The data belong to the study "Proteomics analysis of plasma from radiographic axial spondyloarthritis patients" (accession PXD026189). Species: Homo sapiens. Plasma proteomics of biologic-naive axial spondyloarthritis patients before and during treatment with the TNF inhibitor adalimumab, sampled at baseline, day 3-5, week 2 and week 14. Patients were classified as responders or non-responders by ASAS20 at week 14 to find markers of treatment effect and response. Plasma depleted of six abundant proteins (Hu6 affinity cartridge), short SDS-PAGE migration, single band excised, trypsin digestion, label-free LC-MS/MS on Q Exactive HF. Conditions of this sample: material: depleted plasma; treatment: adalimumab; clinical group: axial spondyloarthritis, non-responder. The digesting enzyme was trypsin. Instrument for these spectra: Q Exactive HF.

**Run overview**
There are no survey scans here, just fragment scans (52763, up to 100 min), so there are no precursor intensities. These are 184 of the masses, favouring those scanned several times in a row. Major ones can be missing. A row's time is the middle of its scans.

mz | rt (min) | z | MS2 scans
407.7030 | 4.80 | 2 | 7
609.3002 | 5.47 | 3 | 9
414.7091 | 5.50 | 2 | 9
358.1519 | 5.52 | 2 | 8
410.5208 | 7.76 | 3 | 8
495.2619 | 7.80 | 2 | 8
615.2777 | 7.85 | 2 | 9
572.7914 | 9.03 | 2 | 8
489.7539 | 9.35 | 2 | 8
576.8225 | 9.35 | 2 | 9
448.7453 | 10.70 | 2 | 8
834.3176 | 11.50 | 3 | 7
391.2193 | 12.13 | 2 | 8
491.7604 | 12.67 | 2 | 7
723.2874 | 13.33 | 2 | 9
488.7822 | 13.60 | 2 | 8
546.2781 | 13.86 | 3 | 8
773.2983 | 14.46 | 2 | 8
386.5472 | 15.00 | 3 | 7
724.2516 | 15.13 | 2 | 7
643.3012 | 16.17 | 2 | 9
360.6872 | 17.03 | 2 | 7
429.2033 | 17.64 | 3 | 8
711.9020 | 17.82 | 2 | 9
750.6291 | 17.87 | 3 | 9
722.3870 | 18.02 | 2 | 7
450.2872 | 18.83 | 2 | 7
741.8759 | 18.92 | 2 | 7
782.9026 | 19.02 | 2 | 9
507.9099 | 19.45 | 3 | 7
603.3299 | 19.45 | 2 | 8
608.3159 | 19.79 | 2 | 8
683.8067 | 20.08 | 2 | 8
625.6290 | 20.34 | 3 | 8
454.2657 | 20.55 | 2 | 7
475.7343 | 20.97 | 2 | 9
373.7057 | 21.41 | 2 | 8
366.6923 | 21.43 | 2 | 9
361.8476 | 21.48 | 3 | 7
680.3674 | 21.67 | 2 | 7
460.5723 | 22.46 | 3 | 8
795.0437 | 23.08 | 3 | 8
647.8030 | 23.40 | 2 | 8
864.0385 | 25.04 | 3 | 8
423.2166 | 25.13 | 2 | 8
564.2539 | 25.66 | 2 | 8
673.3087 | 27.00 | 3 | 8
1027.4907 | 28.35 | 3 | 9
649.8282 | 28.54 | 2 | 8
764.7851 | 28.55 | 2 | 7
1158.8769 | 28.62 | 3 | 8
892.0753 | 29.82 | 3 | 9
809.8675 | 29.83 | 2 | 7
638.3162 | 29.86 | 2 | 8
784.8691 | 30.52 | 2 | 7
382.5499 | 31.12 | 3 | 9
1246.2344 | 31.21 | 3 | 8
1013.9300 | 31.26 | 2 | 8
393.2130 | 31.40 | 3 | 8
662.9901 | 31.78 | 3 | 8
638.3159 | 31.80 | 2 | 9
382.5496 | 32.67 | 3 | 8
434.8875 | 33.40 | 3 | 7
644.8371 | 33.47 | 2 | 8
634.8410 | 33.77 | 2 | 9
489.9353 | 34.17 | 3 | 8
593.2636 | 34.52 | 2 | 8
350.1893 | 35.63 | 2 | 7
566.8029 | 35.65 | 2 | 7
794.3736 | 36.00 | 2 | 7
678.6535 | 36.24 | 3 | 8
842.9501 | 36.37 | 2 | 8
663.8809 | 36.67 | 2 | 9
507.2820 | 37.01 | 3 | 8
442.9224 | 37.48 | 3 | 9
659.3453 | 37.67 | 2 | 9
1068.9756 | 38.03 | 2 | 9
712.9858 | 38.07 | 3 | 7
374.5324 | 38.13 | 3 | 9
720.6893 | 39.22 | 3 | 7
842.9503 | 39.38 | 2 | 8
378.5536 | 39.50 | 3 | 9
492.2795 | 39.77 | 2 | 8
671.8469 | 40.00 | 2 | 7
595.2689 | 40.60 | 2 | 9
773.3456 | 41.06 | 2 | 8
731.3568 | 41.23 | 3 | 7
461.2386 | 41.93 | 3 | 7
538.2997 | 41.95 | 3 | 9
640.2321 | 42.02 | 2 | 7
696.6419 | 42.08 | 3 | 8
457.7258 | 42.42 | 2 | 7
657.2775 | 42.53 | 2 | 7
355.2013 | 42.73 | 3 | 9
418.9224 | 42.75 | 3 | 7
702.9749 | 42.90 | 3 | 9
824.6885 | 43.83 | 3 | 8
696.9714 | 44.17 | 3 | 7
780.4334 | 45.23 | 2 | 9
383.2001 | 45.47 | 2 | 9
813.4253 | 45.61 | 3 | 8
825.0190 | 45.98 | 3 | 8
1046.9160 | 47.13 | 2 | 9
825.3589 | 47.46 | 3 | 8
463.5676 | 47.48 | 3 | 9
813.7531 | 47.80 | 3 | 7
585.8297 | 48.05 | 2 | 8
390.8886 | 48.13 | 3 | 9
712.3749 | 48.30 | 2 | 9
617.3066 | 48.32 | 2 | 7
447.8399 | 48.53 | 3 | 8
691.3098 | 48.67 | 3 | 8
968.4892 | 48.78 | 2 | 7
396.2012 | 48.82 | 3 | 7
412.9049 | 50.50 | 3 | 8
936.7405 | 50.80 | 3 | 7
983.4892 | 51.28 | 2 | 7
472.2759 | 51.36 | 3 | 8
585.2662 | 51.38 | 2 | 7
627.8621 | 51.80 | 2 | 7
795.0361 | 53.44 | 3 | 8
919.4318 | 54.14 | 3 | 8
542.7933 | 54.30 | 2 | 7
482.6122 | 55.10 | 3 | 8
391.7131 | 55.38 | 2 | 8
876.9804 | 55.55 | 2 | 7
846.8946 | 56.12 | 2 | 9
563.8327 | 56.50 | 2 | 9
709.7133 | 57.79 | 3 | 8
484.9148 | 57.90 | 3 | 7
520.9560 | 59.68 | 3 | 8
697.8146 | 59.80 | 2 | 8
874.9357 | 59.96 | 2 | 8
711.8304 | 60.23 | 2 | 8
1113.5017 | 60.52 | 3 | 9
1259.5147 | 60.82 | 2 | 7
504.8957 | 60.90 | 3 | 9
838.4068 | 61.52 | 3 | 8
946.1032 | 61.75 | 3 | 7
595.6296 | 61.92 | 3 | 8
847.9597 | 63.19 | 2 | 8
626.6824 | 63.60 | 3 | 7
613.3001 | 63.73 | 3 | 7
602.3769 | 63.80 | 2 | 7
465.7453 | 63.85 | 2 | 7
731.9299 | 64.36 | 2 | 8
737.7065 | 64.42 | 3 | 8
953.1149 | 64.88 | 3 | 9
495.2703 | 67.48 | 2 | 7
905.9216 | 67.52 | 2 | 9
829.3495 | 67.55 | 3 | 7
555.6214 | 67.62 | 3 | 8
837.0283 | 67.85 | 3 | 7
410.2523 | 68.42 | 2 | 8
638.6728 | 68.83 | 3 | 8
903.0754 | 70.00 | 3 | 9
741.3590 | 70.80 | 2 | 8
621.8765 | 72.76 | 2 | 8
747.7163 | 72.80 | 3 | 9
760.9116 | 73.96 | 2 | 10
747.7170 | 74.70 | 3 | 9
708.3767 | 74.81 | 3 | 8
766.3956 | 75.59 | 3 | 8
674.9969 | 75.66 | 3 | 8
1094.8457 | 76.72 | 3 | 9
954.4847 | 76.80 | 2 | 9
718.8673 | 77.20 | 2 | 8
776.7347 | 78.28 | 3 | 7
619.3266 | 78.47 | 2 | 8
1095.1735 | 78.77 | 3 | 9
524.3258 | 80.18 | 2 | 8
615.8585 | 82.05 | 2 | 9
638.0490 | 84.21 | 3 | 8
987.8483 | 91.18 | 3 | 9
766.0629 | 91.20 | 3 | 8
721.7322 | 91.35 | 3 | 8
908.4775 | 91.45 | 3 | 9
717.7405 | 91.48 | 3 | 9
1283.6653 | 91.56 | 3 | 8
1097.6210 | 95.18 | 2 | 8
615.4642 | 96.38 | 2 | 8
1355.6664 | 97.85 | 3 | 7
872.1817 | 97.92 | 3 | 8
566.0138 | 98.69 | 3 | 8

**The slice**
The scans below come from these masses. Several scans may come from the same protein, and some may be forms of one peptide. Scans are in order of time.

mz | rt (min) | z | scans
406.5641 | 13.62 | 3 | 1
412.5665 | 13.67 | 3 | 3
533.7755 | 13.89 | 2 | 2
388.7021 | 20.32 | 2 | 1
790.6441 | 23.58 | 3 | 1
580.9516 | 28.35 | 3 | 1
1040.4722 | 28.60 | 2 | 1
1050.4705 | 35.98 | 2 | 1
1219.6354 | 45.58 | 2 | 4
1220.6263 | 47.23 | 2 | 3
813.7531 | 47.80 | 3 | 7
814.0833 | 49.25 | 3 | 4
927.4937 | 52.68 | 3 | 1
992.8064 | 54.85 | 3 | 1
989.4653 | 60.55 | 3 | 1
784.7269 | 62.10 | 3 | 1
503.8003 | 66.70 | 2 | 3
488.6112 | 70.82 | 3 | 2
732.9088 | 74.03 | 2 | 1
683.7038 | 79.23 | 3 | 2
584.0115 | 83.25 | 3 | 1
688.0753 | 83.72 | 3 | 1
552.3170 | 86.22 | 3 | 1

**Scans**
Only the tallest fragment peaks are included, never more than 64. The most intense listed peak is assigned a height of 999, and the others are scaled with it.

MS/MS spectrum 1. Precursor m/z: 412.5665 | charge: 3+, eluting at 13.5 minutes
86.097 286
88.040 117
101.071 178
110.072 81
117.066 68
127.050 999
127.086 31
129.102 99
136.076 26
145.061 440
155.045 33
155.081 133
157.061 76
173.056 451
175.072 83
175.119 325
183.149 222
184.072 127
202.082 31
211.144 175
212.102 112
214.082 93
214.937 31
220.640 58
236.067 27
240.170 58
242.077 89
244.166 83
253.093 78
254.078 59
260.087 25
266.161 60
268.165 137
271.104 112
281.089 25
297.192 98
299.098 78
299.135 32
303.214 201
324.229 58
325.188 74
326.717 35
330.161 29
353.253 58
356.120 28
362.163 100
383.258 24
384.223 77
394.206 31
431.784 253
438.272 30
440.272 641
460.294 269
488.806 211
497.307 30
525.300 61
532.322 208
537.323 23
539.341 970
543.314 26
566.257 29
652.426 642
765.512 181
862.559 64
Assignment: GDSGGPLIVHKR
ID confidence: high
Peak assignments: 175.119 y1, 303.214 y2, 440.272 y3, 220.640 y3(2+), 539.341 y4, 652.426 y5, 326.717 y5(2+), 765.512 y6, 383.258 y6(2+), 862.559 y7, 431.784 y7(2+), 460.294 y8(2+), 488.806 y9(2+), 532.322 y10(2+), 173.056 b2, 260.087 b3, 155.045 b2-H2O, 242.077 b3-H2O, 299.098 b4-H2O, 356.120 b5-H2O, 566.257 b7-H2O, 145.061 a2, 127.086 int. GP-CO, 155.081 int. GP, 183.149 int. PL-CO, 184.072 int. SGG-H2O, 202.082 int. SGG, 211.144 int. PL, 212.102 int. GGP, 266.161 int. HK, 268.165 int. GPL, 299.135 int. SGGP, 324.229 int. PLI, 325.188 int. GGPL, 86.097 imm. L/I, 88.040 imm. D, 110.072 imm. H

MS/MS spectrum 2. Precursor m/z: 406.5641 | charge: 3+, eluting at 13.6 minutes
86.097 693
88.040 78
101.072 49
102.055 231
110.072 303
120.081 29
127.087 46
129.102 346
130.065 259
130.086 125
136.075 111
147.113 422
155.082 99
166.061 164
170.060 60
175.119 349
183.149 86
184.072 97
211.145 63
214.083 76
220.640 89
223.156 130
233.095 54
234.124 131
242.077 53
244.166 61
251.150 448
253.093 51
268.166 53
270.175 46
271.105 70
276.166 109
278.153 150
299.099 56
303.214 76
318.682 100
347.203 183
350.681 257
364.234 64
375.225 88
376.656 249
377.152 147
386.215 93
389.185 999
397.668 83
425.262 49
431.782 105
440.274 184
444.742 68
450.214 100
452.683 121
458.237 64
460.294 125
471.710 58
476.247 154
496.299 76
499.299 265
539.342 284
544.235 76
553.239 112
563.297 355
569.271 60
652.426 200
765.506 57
Relative to scan 1, this peptide measures about 18.01 Da lighter. The peaks in common include that scan's y2, y3, y3(2+), y4, y5, y6, y7(2+) and y8(2+). Shifted by that mass: scan 1's b3 to 242.077.
Assignment: GD(-h2o)SGGPLIVHKR
ID confidence: low
Could also be: GDS(-h2o)GGPLIVHKR - very low
Peak assignments for the leading candidate: 175.119 y1, 303.214 y2, 440.274 y3, 220.640 y3(2+), 539.342 y4, 270.175 y4(2+), 652.426 y5, 765.506 y6, 431.782 y7(2+), 460.294 y8(2+), 242.077 b3, 299.099 b4, 458.237 b10(2+), 214.083 a3, 271.105 a4, 268.166 int. GPL, 86.097 imm. L/I, 110.072 imm. H

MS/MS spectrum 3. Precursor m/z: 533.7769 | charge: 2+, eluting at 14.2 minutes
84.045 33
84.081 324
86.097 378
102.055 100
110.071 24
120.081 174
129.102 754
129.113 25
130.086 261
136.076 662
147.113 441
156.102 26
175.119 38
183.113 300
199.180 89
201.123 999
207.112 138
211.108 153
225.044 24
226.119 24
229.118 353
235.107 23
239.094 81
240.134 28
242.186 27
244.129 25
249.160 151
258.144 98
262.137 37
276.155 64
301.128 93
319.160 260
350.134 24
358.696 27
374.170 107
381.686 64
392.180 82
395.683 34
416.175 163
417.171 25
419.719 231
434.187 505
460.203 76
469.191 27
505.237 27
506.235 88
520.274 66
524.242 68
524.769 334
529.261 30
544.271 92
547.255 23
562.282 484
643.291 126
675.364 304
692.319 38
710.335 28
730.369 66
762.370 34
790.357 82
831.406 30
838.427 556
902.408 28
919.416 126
Assignment: EVYIKN(deam)GDK
ID confidence: high
Peak assignments: 147.113 y1, 262.137 y2, 319.160 y3, 434.187 y4, 562.282 y5, 675.364 y6, 838.427 y7, 419.719 y7(2+), 229.118 b2, 392.180 b3, 129.102 y1-H2O, 130.086 y1-NH3, 244.129 y2-H2O, 416.175 y4-H2O, 544.271 y5-H2O, 211.108 b2-H2O, 374.170 b3-H2O, 730.369 b6-H2O, 102.055 a1, 201.123 a2, 524.769 precursor-H2O(2+), 242.186 int. IK, 520.274 int. YIKN(deam), 84.045 imm. E-H2O, 84.081 imm. K-NH3, 86.097 imm. L/I, 136.076 imm. Y

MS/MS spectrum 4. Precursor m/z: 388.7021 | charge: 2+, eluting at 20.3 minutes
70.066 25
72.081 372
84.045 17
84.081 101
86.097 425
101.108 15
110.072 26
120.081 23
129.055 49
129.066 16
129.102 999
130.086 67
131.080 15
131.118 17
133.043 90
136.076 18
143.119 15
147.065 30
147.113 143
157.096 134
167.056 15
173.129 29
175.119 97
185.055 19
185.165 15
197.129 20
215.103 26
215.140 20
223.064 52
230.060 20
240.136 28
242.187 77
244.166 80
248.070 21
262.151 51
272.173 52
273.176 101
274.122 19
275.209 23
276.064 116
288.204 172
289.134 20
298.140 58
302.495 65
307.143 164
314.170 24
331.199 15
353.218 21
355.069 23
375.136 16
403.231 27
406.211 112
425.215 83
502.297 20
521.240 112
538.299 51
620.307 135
Assignment: GVVDVC(cam)K
ID confidence: high
Peak assignments: 147.113 y1, 307.143 y2, 406.211 y3, 521.240 y4, 620.307 y5, 157.096 b2, 130.086 y1-NH3, 289.134 y2-H2O, 129.102 a2, 215.103 int. VD, 314.170 int. VVD, 375.136 int. DVC(cam), 72.081 imm. V, 84.081 imm. K-NH3, 101.108 imm. K, 133.043 imm. C(cam)

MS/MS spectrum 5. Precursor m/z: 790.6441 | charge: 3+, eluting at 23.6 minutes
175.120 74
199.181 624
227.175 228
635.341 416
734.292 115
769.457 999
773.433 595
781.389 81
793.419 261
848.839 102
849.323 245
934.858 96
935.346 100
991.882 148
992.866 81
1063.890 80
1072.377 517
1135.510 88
Assignment: LLC(cam)NGDN(deam)DC(cam)GDQSDEANC(cam)RR
ID confidence: low
Could also be: LLC(cam)N(deam)GDNDC(cam)GDQSDEANC(cam)RR - very low; LLC(cam)NGDNDC(cam)GDQ(deam)SDEANC(cam)RR - very low
Peak assignments for the leading candidate: 175.120 y1, 1135.510 y9, 734.292 y12(2+), 849.323 y14(2+), 935.346 y16(2+), 1072.377 y18(2+), 227.175 b2, 1063.890 y18-NH3(2+), 199.181 a2

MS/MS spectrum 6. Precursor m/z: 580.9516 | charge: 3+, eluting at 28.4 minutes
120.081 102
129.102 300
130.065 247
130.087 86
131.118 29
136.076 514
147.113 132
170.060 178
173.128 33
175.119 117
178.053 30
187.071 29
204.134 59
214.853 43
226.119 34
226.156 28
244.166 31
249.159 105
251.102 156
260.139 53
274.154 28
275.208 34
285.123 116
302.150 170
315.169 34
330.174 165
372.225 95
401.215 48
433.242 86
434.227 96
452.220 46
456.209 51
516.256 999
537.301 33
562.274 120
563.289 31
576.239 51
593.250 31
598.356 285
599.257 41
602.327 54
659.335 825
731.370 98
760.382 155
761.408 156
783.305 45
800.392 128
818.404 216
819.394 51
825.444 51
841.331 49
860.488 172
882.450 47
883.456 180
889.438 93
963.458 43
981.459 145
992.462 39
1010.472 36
Assignment: KPYNVESYTPQ(deam)TQGK
ID confidence: low
Could also be: KPYNVESYTPQTQ(deam)GK - very low
Peak assignments for the leading candidate: 147.113 y1, 204.134 y2, 433.242 y4, 562.274 y5, 659.335 y6, 330.174 y6(2+), 760.382 y7, 1010.472 y9, 226.156 b2, 602.327 b5, 731.370 b6, 818.404 b7, 981.459 b8, 129.102 y1-H2O, 130.087 y1-NH3, 315.169 y3-NH3, 992.462 y9-H2O, 800.392 b7-H2O, 963.458 b8-H2O, 456.209 int. PQ(deam)TQ, 136.076 imm. Y

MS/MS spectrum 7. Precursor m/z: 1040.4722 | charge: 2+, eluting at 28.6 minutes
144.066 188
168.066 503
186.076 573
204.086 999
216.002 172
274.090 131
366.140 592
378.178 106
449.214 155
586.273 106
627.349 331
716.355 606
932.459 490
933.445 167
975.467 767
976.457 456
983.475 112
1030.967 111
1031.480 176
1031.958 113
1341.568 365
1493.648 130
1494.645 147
Assignment: EAMERGDYTLNNVHAC(cam)AK with an M+1 precursor
ID confidence: low
Peak assignments: 378.178 y3, 449.214 y4, 586.273 y5, 1493.648 b13, 1030.967 precursor-H2O(2+), 1494.645 b13 isotope

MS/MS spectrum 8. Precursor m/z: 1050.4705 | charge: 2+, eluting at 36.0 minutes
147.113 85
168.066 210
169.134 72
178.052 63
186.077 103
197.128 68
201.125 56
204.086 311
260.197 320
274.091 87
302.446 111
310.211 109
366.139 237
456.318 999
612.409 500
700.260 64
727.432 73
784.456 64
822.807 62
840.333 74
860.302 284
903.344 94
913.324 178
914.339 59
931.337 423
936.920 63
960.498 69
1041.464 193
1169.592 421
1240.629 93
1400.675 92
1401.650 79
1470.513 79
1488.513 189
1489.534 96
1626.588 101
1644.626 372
Assignment: EVSSC(cam)HC(cam)APC(cam)QGN(deam)GVPVLK
ID confidence: high
Peak assignments: 147.113 y1, 260.197 y2, 456.318 y4, 612.409 y6, 727.432 y7, 784.456 y8, 1169.592 y11, 1240.629 y12, 1400.675 y13, 700.260 b6, 860.302 b7, 931.337 b8, 1488.513 b13, 1644.626 b15, 822.807 b15(2+), 913.324 b8-H2O, 1470.513 b13-H2O, 1626.588 b15-H2O, 201.125 a2, 903.344 a8, 1041.464 precursor-H2O(2+), 169.134 int. VP-CO, 197.128 int. VP, 310.211 int. PVL

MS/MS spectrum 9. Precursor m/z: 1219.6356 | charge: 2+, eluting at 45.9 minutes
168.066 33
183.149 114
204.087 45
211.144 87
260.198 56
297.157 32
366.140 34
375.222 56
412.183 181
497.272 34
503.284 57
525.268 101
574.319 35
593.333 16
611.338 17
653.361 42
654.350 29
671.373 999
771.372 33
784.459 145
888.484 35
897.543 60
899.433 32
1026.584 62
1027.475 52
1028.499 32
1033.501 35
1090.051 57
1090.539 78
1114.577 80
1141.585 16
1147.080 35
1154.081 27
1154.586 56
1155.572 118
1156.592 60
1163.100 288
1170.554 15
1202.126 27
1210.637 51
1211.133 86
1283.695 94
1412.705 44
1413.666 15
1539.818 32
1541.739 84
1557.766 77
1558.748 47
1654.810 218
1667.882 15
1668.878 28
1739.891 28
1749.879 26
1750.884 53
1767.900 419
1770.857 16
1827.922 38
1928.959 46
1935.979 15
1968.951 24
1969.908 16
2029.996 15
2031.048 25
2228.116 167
Assignment: LPPTTTC(cam)QQQKEELLPAQDIK
ID confidence: high
Peak assignments: 260.198 y2, 375.222 y3, 503.284 y4, 574.319 y5, 671.373 y6, 784.459 y7, 897.543 y8, 1026.584 y9, 1539.818 y13, 1667.882 y14, 1827.922 y15, 1928.959 y16, 2029.996 y17, 2228.116 y19, 1114.577 y19(2+), 1163.100 y20(2+), 211.144 b2, 611.338 b6, 771.372 b7, 899.433 b8, 1027.475 b9, 1412.705 b12, 1541.739 b13, 1654.810 b14, 1767.900 b15, 1935.979 b17, 1090.051 b19(2+), 653.361 y6-H2O, 654.350 y6-NH3, 1154.081 y20-H2O(2+), 1154.586 y20-NH3(2+), 593.333 b6-H2O, 1749.879 b15-H2O, 1750.884 b15-NH3, 183.149 a2, 1739.891 a15, 1210.637 precursor-H2O(2+), 1211.133 precursor-NH3(2+), 297.157 int. PAQ, 412.183 int. PAQD, 525.268 int. PAQDI, 1668.878 y14 isotope

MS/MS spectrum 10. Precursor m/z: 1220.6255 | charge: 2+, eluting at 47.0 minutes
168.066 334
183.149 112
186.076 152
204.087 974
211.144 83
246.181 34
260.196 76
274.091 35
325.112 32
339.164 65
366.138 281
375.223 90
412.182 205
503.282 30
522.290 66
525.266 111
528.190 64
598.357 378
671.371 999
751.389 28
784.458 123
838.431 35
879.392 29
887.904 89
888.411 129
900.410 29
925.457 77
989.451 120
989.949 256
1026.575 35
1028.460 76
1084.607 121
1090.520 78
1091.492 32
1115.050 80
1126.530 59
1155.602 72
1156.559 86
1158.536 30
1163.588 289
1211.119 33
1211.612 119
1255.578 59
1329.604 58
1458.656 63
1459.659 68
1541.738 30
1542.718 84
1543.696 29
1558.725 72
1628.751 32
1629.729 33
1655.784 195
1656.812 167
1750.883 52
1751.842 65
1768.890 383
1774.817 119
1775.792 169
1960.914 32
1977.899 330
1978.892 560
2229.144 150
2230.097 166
Assignment: LPPTTTC(cam)Q(deam)QQKEELLPAQDIK with an M+1 precursor
ID confidence: fairly high
Peak assignments: 260.196 y2, 375.223 y3, 503.282 y4, 671.371 y6, 784.458 y7, 1026.575 y9, 2229.144 y19, 1115.050 y19(2+), 1163.588 y20(2+), 211.144 b2, 900.410 b8, 1028.460 b9, 1542.718 b13, 1655.784 b14, 1768.890 b15, 1090.520 b19(2+), 1750.883 b15-H2O, 1751.842 b15-NH3, 183.149 a2, 1211.119 precursor-H2O(2+), 1211.612 precursor-NH3(2+), 412.182 int. PAQD, 525.266 int. PAQDI

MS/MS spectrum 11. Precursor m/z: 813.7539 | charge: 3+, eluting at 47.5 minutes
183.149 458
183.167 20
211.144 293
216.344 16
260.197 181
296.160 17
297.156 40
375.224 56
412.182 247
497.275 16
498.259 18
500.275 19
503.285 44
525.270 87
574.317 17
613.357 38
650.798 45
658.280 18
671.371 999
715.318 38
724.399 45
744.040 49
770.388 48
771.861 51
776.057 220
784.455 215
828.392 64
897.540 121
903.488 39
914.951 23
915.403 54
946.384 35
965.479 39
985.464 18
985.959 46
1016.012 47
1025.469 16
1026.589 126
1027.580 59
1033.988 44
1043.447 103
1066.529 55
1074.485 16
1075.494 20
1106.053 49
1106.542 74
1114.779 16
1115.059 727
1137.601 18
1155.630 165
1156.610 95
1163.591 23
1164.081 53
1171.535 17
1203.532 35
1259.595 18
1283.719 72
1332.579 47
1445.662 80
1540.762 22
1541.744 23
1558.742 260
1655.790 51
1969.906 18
Assignment: LPPTTTC(cam)Q(deam)QQKEELLPAQDIK
ID confidence: very low
Could also be: LPPTTTC(cam)QQ(deam)QKEELLPAQDIK - very low; LPPTTTC(cam)QQQ(deam)KEELLPAQDIK - very low
Peak assignments for the leading candidate: 260.197 y2, 375.224 y3, 503.285 y4, 574.317 y5, 671.371 y6, 784.455 y7, 897.540 y8, 1026.589 y9, 1155.630 y10, 1283.719 y11, 914.951 y15(2+), 965.479 y16(2+), 1016.012 y17(2+), 1066.529 y18(2+), 1115.059 y19(2+), 1163.591 y20(2+), 776.057 y20(3+), 211.144 b2, 771.861 b13(2+), 1655.790 b14, 828.392 b14(2+), 1137.601 y10-H2O, 1106.053 y19-H2O(2+), 1106.542 y19-NH3(2+), 183.149 a2, 296.160 int. PPT, 297.156 int. PAQ, 412.182 int. PAQD, 498.259 int. PPTTT, 525.270 int. PAQDI

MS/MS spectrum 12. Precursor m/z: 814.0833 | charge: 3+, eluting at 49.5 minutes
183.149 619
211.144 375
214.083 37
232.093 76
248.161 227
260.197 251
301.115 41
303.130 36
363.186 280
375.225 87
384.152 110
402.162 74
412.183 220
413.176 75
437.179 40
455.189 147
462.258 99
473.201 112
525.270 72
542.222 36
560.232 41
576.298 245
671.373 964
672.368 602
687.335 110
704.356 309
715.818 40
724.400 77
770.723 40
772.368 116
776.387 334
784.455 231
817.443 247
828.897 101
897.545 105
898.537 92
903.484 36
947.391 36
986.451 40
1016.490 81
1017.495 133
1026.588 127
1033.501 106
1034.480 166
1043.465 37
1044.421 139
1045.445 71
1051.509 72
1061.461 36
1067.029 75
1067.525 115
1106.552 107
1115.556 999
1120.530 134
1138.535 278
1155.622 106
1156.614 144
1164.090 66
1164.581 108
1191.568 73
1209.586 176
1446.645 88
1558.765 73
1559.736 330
Assignment: LPPTTTC(cam)QQ(deam)Q(deam)KEELLPAQDIK
ID confidence: very low
Could also be: LPPTTTC(cam)Q(deam)Q(deam)QKEELLPAQDIK - very low; LPPTTTC(cam)Q(deam)QQ(deam)KEELLPAQDIK - very low
Peak assignments for the leading candidate: 260.197 y2, 375.225 y3, 671.373 y6, 784.455 y7, 897.545 y8, 1026.588 y9, 1155.622 y10, 1016.490 y17(2+), 1067.029 y18(2+), 1115.556 y19(2+), 1164.090 y20(2+), 776.387 y20(3+), 211.144 b2, 828.897 b14(2+), 1033.501 b18(2+), 1106.552 y19-H2O(2+), 183.149 a2, 412.183 int. PAQD, 525.270 int. PAQDI, 1067.525 y18(2+) isotope

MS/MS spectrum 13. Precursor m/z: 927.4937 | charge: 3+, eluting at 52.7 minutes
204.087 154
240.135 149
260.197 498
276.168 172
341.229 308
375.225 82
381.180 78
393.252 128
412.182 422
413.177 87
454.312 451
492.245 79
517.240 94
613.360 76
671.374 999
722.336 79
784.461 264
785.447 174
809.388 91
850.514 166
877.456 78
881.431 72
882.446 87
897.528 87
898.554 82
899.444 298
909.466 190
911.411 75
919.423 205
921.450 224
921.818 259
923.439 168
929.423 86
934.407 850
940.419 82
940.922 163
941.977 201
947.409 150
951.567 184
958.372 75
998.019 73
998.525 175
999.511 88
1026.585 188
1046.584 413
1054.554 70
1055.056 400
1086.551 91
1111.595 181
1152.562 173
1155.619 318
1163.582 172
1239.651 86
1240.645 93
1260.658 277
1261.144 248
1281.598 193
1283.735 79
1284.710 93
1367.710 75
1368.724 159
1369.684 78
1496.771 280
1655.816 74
Assignment: ALRLPPTTTC(cam)QQQ(deam)KEELLPAQDIK with an M+1 precursor
ID confidence: fairly high
Peak assignments: 260.197 y2, 375.225 y3, 671.374 y6, 784.461 y7, 897.528 y8, 1026.585 y9, 1155.619 y10, 1283.735 y11, 1163.582 y20(2+), 341.229 b3, 454.312 b4, 850.514 b8, 951.567 b9, 1111.595 b10, 1239.651 b11, 1367.710 b12, 1496.771 b13, 877.456 b15(2+), 941.977 b16(2+), 998.525 b17(2+), 1055.056 b18(2+), 1260.658 b22(2+), 412.182 int. PAQD, 1240.645 b11 isotope, 1368.724 b12 isotope

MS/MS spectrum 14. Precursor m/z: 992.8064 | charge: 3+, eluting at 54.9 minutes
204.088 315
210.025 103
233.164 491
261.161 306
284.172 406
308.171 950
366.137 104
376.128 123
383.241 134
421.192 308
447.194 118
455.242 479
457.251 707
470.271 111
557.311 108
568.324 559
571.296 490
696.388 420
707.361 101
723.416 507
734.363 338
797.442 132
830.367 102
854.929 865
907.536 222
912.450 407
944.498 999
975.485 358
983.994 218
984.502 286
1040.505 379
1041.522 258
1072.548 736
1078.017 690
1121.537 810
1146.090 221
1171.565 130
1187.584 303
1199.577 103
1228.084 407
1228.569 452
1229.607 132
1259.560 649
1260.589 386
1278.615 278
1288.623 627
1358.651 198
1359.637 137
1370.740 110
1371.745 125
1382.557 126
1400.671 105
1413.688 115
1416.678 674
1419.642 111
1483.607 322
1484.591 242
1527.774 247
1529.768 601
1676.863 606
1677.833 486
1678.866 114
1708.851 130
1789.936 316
Assignment: FLC(cam)TGGVSPYADPN(deam)TC(cam)RGDSGGPLIVHK
ID confidence: medium
Peak assignments: 284.172 y2, 383.241 y3, 907.536 y9, 1708.851 y16, 854.929 y16(2+), 912.450 y17(2+), 1078.017 y20(2+), 1121.537 y21(2+), 1199.577 y23(2+), 1228.084 y24(2+), 1278.615 y25(2+), 261.161 b2, 421.192 b3, 233.164 a2, 376.128 int. C(cam)TGG

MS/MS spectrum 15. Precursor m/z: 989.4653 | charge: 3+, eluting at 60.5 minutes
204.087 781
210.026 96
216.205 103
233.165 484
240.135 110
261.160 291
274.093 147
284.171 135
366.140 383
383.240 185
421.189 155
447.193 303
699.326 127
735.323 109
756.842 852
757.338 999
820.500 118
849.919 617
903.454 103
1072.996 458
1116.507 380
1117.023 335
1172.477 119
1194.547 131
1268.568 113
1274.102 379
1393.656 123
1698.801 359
Assignment: FLC(cam)TGGVSPYADPNTC(triox)RGDSGGPLIVHK
ID confidence: very low
Peak assignments: 284.171 y2, 383.240 y3, 820.500 y8, 1698.801 y16, 849.919 y16(2+), 1072.996 y20(2+), 1116.507 y21(2+), 1194.547 y23(2+), 261.160 b2, 421.189 b3, 1268.568 b12, 233.165 a2

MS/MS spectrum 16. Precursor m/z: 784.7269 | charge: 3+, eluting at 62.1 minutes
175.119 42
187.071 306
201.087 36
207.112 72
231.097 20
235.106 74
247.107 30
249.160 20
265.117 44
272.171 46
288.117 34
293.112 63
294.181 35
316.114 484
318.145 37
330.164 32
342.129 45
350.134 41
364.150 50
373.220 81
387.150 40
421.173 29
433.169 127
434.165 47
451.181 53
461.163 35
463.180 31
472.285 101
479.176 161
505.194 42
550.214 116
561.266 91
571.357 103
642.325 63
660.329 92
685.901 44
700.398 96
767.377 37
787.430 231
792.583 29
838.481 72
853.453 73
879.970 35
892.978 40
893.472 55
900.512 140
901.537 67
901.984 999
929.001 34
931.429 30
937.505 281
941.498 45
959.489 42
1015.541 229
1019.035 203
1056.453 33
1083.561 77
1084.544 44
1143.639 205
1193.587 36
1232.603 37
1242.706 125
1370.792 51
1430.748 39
Assignment: DAQ(deam)YAPGYDKVKDISEVVTPR
ID confidence: high
Peak assignments: 175.119 y1, 272.171 y2, 373.220 y3, 472.285 y4, 571.357 y5, 700.398 y6, 787.430 y7, 900.512 y8, 1015.541 y9, 1143.639 y10, 1242.706 y11, 1370.792 y12, 685.901 y12(2+), 853.453 y15(2+), 901.984 y16(2+), 937.505 y17(2+), 1019.035 y18(2+), 1083.561 y19(2+), 187.071 b2, 316.114 b3, 479.176 b4, 550.214 b5, 892.978 y16-H2O(2+), 893.472 y16-NH3(2+), 929.001 y17-NH3(2+), 461.163 b4-H2O, 288.117 a3, 451.181 a4, 201.087 int. AQ(deam), 207.112 int. YA-CO, 235.106 int. YA, 265.117 int. Q(deam)Y-CO, 293.112 int. Q(deam)Y, 318.145 int. PGY, 330.164 int. ISE, 364.150 int. AQ(deam)Y, 433.169 int. PGYD, 561.266 int. PGYDK

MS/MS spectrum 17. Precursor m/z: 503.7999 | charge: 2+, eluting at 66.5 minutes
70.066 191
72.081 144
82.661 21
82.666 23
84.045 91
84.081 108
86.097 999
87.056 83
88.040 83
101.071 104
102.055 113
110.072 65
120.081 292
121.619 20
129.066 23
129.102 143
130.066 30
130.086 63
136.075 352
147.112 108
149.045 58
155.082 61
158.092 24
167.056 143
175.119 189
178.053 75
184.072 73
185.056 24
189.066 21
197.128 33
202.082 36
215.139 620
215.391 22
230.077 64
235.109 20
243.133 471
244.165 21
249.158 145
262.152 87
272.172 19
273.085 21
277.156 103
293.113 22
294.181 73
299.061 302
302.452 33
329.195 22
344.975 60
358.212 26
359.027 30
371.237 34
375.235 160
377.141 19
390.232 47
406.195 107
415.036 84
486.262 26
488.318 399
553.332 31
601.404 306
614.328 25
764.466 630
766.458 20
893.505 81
Assignment: LEYLLLSR
ID confidence: high
Peak assignments: 175.119 y1, 262.152 y2, 375.235 y3, 488.318 y4, 601.404 y5, 764.466 y6, 893.505 y7, 243.133 b2, 406.195 b3, 158.092 y1-NH3, 358.212 y3-NH3, 215.139 a2, 249.158 int. YL-CO, 277.156 int. YL, 293.113 int. EY, 84.045 imm. E-H2O, 86.097 imm. L/I, 102.055 imm. E, 136.075 imm. Y

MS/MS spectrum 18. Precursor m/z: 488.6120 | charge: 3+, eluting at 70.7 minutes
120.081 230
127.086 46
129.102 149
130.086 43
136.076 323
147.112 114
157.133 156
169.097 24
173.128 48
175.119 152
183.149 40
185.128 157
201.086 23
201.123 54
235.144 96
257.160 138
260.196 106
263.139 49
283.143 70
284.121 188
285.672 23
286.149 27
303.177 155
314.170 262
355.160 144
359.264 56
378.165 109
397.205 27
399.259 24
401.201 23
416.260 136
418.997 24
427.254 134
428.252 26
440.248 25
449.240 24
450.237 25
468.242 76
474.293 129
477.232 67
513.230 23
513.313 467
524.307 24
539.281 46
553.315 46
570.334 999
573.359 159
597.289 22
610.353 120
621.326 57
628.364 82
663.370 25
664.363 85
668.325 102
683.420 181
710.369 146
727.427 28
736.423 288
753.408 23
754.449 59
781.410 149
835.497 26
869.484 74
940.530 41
Assignment: LAELPADALGPLQR
ID confidence: high
Peak assignments: 175.119 y1, 303.177 y2, 416.260 y3, 513.313 y4, 257.160 y4(2+), 570.334 y5, 285.672 y5(2+), 683.420 y6, 754.449 y7, 869.484 y8, 185.128 b2, 314.170 b3, 427.254 b4, 524.307 b5, 710.369 b7, 781.410 b8, 286.149 y2-NH3, 157.133 a2, 399.259 a4, 753.408 a8, 169.097 int. PA, 201.086 int. AE, 284.121 int. PAD, 355.160 int. PADA, 397.205 int. LPAD, 468.242 int. PADAL
Likely interfering peptide: VKDLATVYVDVLK (3+, m/z 488.29): 147.112 y1, 260.196 y2, 359.264 y3, 474.293 y4, 573.359 y5, 628.364 b6, 736.423 y6

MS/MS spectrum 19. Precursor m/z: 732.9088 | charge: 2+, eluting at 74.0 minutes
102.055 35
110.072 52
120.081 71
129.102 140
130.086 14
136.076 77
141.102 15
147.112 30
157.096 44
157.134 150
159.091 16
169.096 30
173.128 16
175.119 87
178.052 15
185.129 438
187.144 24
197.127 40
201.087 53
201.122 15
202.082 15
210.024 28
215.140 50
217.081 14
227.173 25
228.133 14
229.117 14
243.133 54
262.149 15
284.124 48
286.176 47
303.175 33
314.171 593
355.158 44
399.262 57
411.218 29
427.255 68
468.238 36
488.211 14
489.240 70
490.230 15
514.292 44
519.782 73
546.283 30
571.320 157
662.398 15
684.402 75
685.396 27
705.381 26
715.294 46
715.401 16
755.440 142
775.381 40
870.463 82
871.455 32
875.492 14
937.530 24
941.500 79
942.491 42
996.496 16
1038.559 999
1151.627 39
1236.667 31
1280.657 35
Compared with scan 18, this peptide measures about 0.99 Da heavier. Recurring here: scan 18's b2, b3, b4 and y1. Moved by the same mass: scan 18's y4 to 514.292, y5 to 571.320, y6 to 684.402, y7 to 755.440, y8 to 870.463.
Assignment: LAELPADALGPLQ(deam)R
ID confidence: medium
Peak assignments: 175.119 y1, 514.292 y4, 571.320 y5, 684.402 y6, 755.440 y7, 870.463 y8, 941.500 y9, 1038.559 y10, 519.782 y10(2+), 185.129 b2, 314.171 b3, 427.255 b4, 157.134 a2, 286.176 a3, 399.262 a4, 141.102 int. PA-CO, 169.096 int. PA, 201.087 int. AE, 215.140 int. EL-CO, 243.133 int. EL, 284.124 int. PAD, 102.055 imm. E

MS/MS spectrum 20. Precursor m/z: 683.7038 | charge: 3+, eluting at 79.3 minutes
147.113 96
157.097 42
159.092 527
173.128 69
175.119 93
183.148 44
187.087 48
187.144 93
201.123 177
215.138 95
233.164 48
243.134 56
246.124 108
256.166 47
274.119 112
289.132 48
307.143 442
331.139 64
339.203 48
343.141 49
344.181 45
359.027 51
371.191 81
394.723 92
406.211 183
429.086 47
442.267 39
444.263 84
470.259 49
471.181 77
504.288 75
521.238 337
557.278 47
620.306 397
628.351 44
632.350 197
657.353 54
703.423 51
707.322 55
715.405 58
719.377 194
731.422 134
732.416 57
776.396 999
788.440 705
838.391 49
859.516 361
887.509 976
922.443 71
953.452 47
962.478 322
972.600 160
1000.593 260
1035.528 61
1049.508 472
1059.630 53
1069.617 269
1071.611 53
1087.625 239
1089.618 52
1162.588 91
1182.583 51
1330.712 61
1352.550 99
Against scan 4, this peptide measures about 1272.70 Da heavier. The peaks in common include scan 4's y1, y2, y3, y4 and y5.
Assignment: SRFIQVGVISWGVVDVC(cam)K
ID confidence: high
Peak assignments: 147.113 y1, 307.143 y2, 406.211 y3, 521.238 y4, 620.306 y5, 719.377 y6, 776.396 y7, 962.478 y8, 1049.508 y9, 1162.588 y10, 504.288 b4, 632.350 b5, 731.422 b6, 788.440 b7, 394.723 b7(2+), 887.509 b8, 444.263 b8(2+), 1000.593 b9, 1087.625 b10, 1330.712 b12, 715.405 b13(2+), 289.132 y2-H2O, 1069.617 b10-H2O, 628.351 b11-H2O(2+), 657.353 b12-NH3(2+), 703.423 a6, 859.516 a8, 972.600 a9, 1059.630 a10, 157.097 int. VG, 173.128 int. IS-CO, 201.123 int. IS, 246.124 int. SW-CO, 256.166 int. VGV, 274.119 int. SW, 331.139 int. SWG, 371.191 int. GVVD, 159.092 imm. W

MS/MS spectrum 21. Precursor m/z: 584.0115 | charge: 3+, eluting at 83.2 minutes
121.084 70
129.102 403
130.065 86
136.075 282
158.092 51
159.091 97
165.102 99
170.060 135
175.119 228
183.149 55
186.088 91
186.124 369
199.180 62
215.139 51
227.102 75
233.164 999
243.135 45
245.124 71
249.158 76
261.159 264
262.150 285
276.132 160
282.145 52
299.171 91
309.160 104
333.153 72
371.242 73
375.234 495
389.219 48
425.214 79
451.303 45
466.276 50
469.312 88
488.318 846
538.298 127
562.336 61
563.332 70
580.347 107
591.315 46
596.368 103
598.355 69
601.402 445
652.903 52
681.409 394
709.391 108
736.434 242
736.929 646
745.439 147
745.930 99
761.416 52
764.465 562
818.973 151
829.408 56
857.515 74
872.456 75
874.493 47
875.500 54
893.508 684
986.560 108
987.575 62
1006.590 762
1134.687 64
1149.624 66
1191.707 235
Relative to scan 17, this peptide measures about 743.43 Da heavier. Shared peaks include scan 17's y1, y2, y3, y4, y5, y6 and y7. Moved by the same mass: scan 17's b2 to 986.560 (b9 here), b3 to 1149.624 (b10 here).
Assignment: LFQGLGKLEYLLLSR
ID confidence: high
Peak assignments: 175.119 y1, 262.150 y2, 375.234 y3, 488.318 y4, 601.402 y5, 764.465 y6, 893.508 y7, 1006.590 y8, 1134.687 y9, 1191.707 y10, 652.903 y11(2+), 681.409 y12(2+), 745.439 y13(2+), 818.973 y14(2+), 261.159 b2, 389.219 b3, 857.515 b8, 986.560 b9, 1149.624 b10, 158.092 y1-NH3, 245.124 y2-NH3, 875.500 y7-H2O, 736.929 y13-NH3(2+), 736.434 b13-NH3(2+), 233.164 a2, 186.088 int. QG, 186.124 int. GK, 215.139 int. LE-CO, 243.135 int. LE, 276.132 int. FQ, 299.171 int. QGL, 333.153 int. FQG, 136.075 imm. Y

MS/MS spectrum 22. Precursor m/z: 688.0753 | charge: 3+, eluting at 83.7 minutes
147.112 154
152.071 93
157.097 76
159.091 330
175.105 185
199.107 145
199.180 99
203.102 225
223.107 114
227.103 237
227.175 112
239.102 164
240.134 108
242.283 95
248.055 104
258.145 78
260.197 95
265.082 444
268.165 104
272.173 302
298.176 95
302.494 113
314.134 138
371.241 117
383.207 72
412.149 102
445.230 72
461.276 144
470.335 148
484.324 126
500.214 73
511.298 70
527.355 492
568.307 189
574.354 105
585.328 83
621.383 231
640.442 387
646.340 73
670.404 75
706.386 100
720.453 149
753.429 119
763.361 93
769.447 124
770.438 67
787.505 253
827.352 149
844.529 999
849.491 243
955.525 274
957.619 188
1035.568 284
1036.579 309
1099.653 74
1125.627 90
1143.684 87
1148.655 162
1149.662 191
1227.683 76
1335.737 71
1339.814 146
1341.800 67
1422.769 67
Assignment: not identified

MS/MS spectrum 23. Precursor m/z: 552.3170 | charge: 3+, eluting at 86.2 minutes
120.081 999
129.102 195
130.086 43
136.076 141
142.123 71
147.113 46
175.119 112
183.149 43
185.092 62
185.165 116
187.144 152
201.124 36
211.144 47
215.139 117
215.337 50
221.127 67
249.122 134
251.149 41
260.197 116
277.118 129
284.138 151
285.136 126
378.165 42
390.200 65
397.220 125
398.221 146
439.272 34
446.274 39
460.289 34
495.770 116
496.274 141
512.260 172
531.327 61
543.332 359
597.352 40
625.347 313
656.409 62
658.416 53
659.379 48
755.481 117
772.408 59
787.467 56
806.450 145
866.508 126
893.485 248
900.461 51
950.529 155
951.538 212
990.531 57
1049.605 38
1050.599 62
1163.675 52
Assignment: FHINLFQVLPWLK
ID confidence: high
Peak assignments: 147.113 y1, 260.197 y2, 446.274 y3, 543.332 y4, 656.409 y5, 755.481 y6, 285.136 b2, 398.221 b3, 512.260 b4, 625.347 b5, 772.408 b6, 900.461 b7, 129.102 y1-H2O, 130.086 y1-NH3, 866.508 y7-NH3, 597.352 a5, 183.149 int. LP-CO, 211.144 int. LP, 251.149 int. HI, 284.138 int. PW, 397.220 int. LPW, 120.081 imm. F

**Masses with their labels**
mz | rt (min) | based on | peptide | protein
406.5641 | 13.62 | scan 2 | GD(-h2o)SGGPLIVHKR (site uncertain) | CFB
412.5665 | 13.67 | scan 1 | GDSGGPLIVHKR | CFB
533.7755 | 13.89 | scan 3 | EVYIKN(deam)GDK | CFB
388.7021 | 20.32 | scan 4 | GVVDVC(cam)K | CFB
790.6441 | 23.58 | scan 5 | LLC(cam)NGDN(deam)DC(cam)GDQSDEANC(cam)RR (uncertain) | C8B, if the peptide is right
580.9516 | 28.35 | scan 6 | KPYNVESYTPQ(deam)TQGK (site uncertain) | C8B
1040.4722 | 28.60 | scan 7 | EAMERGDYTLNNVHAC(cam)AK with an M+1 precursor (uncertain) | C8B, if the peptide is right
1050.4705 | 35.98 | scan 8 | EVSSC(cam)HC(cam)APC(cam)QGN(deam)GVPVLK | C8B
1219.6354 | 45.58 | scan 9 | LPPTTTC(cam)QQQKEELLPAQDIK | CFB
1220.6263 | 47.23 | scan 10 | LPPTTTC(cam)Q(deam)QQKEELLPAQDIK with an M+1 precursor | CFB
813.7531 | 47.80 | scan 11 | LPPTTTC(cam)Q(deam)QQKEELLPAQDIK (site uncertain) | CFB
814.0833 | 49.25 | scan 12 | LPPTTTC(cam)QQ(deam)Q(deam)KEELLPAQDIK (site uncertain) | CFB
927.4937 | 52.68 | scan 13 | ALRLPPTTTC(cam)QQQ(deam)KEELLPAQDIK with an M+1 precursor | CFB
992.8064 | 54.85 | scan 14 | FLC(cam)TGGVSPYADPN(deam)TC(cam)RGDSGGPLIVHK (uncertain) | CFB, if the peptide is right
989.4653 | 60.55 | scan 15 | FLC(cam)TGGVSPYADPNTC(triox)RGDSGGPLIVHK (only a guess) | CFB, if the peptide is right
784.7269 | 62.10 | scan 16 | DAQ(deam)YAPGYDKVKDISEVVTPR | CFB
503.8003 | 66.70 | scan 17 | LEYLLLSR | IGFALS
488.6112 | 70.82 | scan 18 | LAELPADALGPLQR | IGFALS
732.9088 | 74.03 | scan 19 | LAELPADALGPLQ(deam)R (uncertain) | IGFALS, if the peptide is right
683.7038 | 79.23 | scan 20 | SRFIQVGVISWGVVDVC(cam)K | CFB
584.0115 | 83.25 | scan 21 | LFQGLGKLEYLLLSR | IGFALS
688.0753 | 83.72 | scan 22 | not assigned | -
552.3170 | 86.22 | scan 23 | FHINLFQVLPWLK | CFB

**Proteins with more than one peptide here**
- Scans 1, 2, 3, 4, 9, 10, 11, 12, 13, 16, 20 and 23: 8 peptides of Complement factor B (CFB, P00751). These scans cover residues 606-629, 644-652, 659-679, 697-726 and 741-753 of its 764 residues. Scans 14 and 15 may belong here too.
- Scans 6 and 8: 2 peptides of Complement component C8 beta chain (C8B, P07358). These scans cover residues 212-226 and 499-517 of its 591 residues. Scans 5 and 7 may belong here too.
- Scans 17, 18 and 21: 3 peptides of Insulin-like growth factor-binding protein complex acid labile subunit (IGFALS, P35858). These scans cover residues 453-467 and 470-483 of its 605 residues. Scan 19 may belong here too.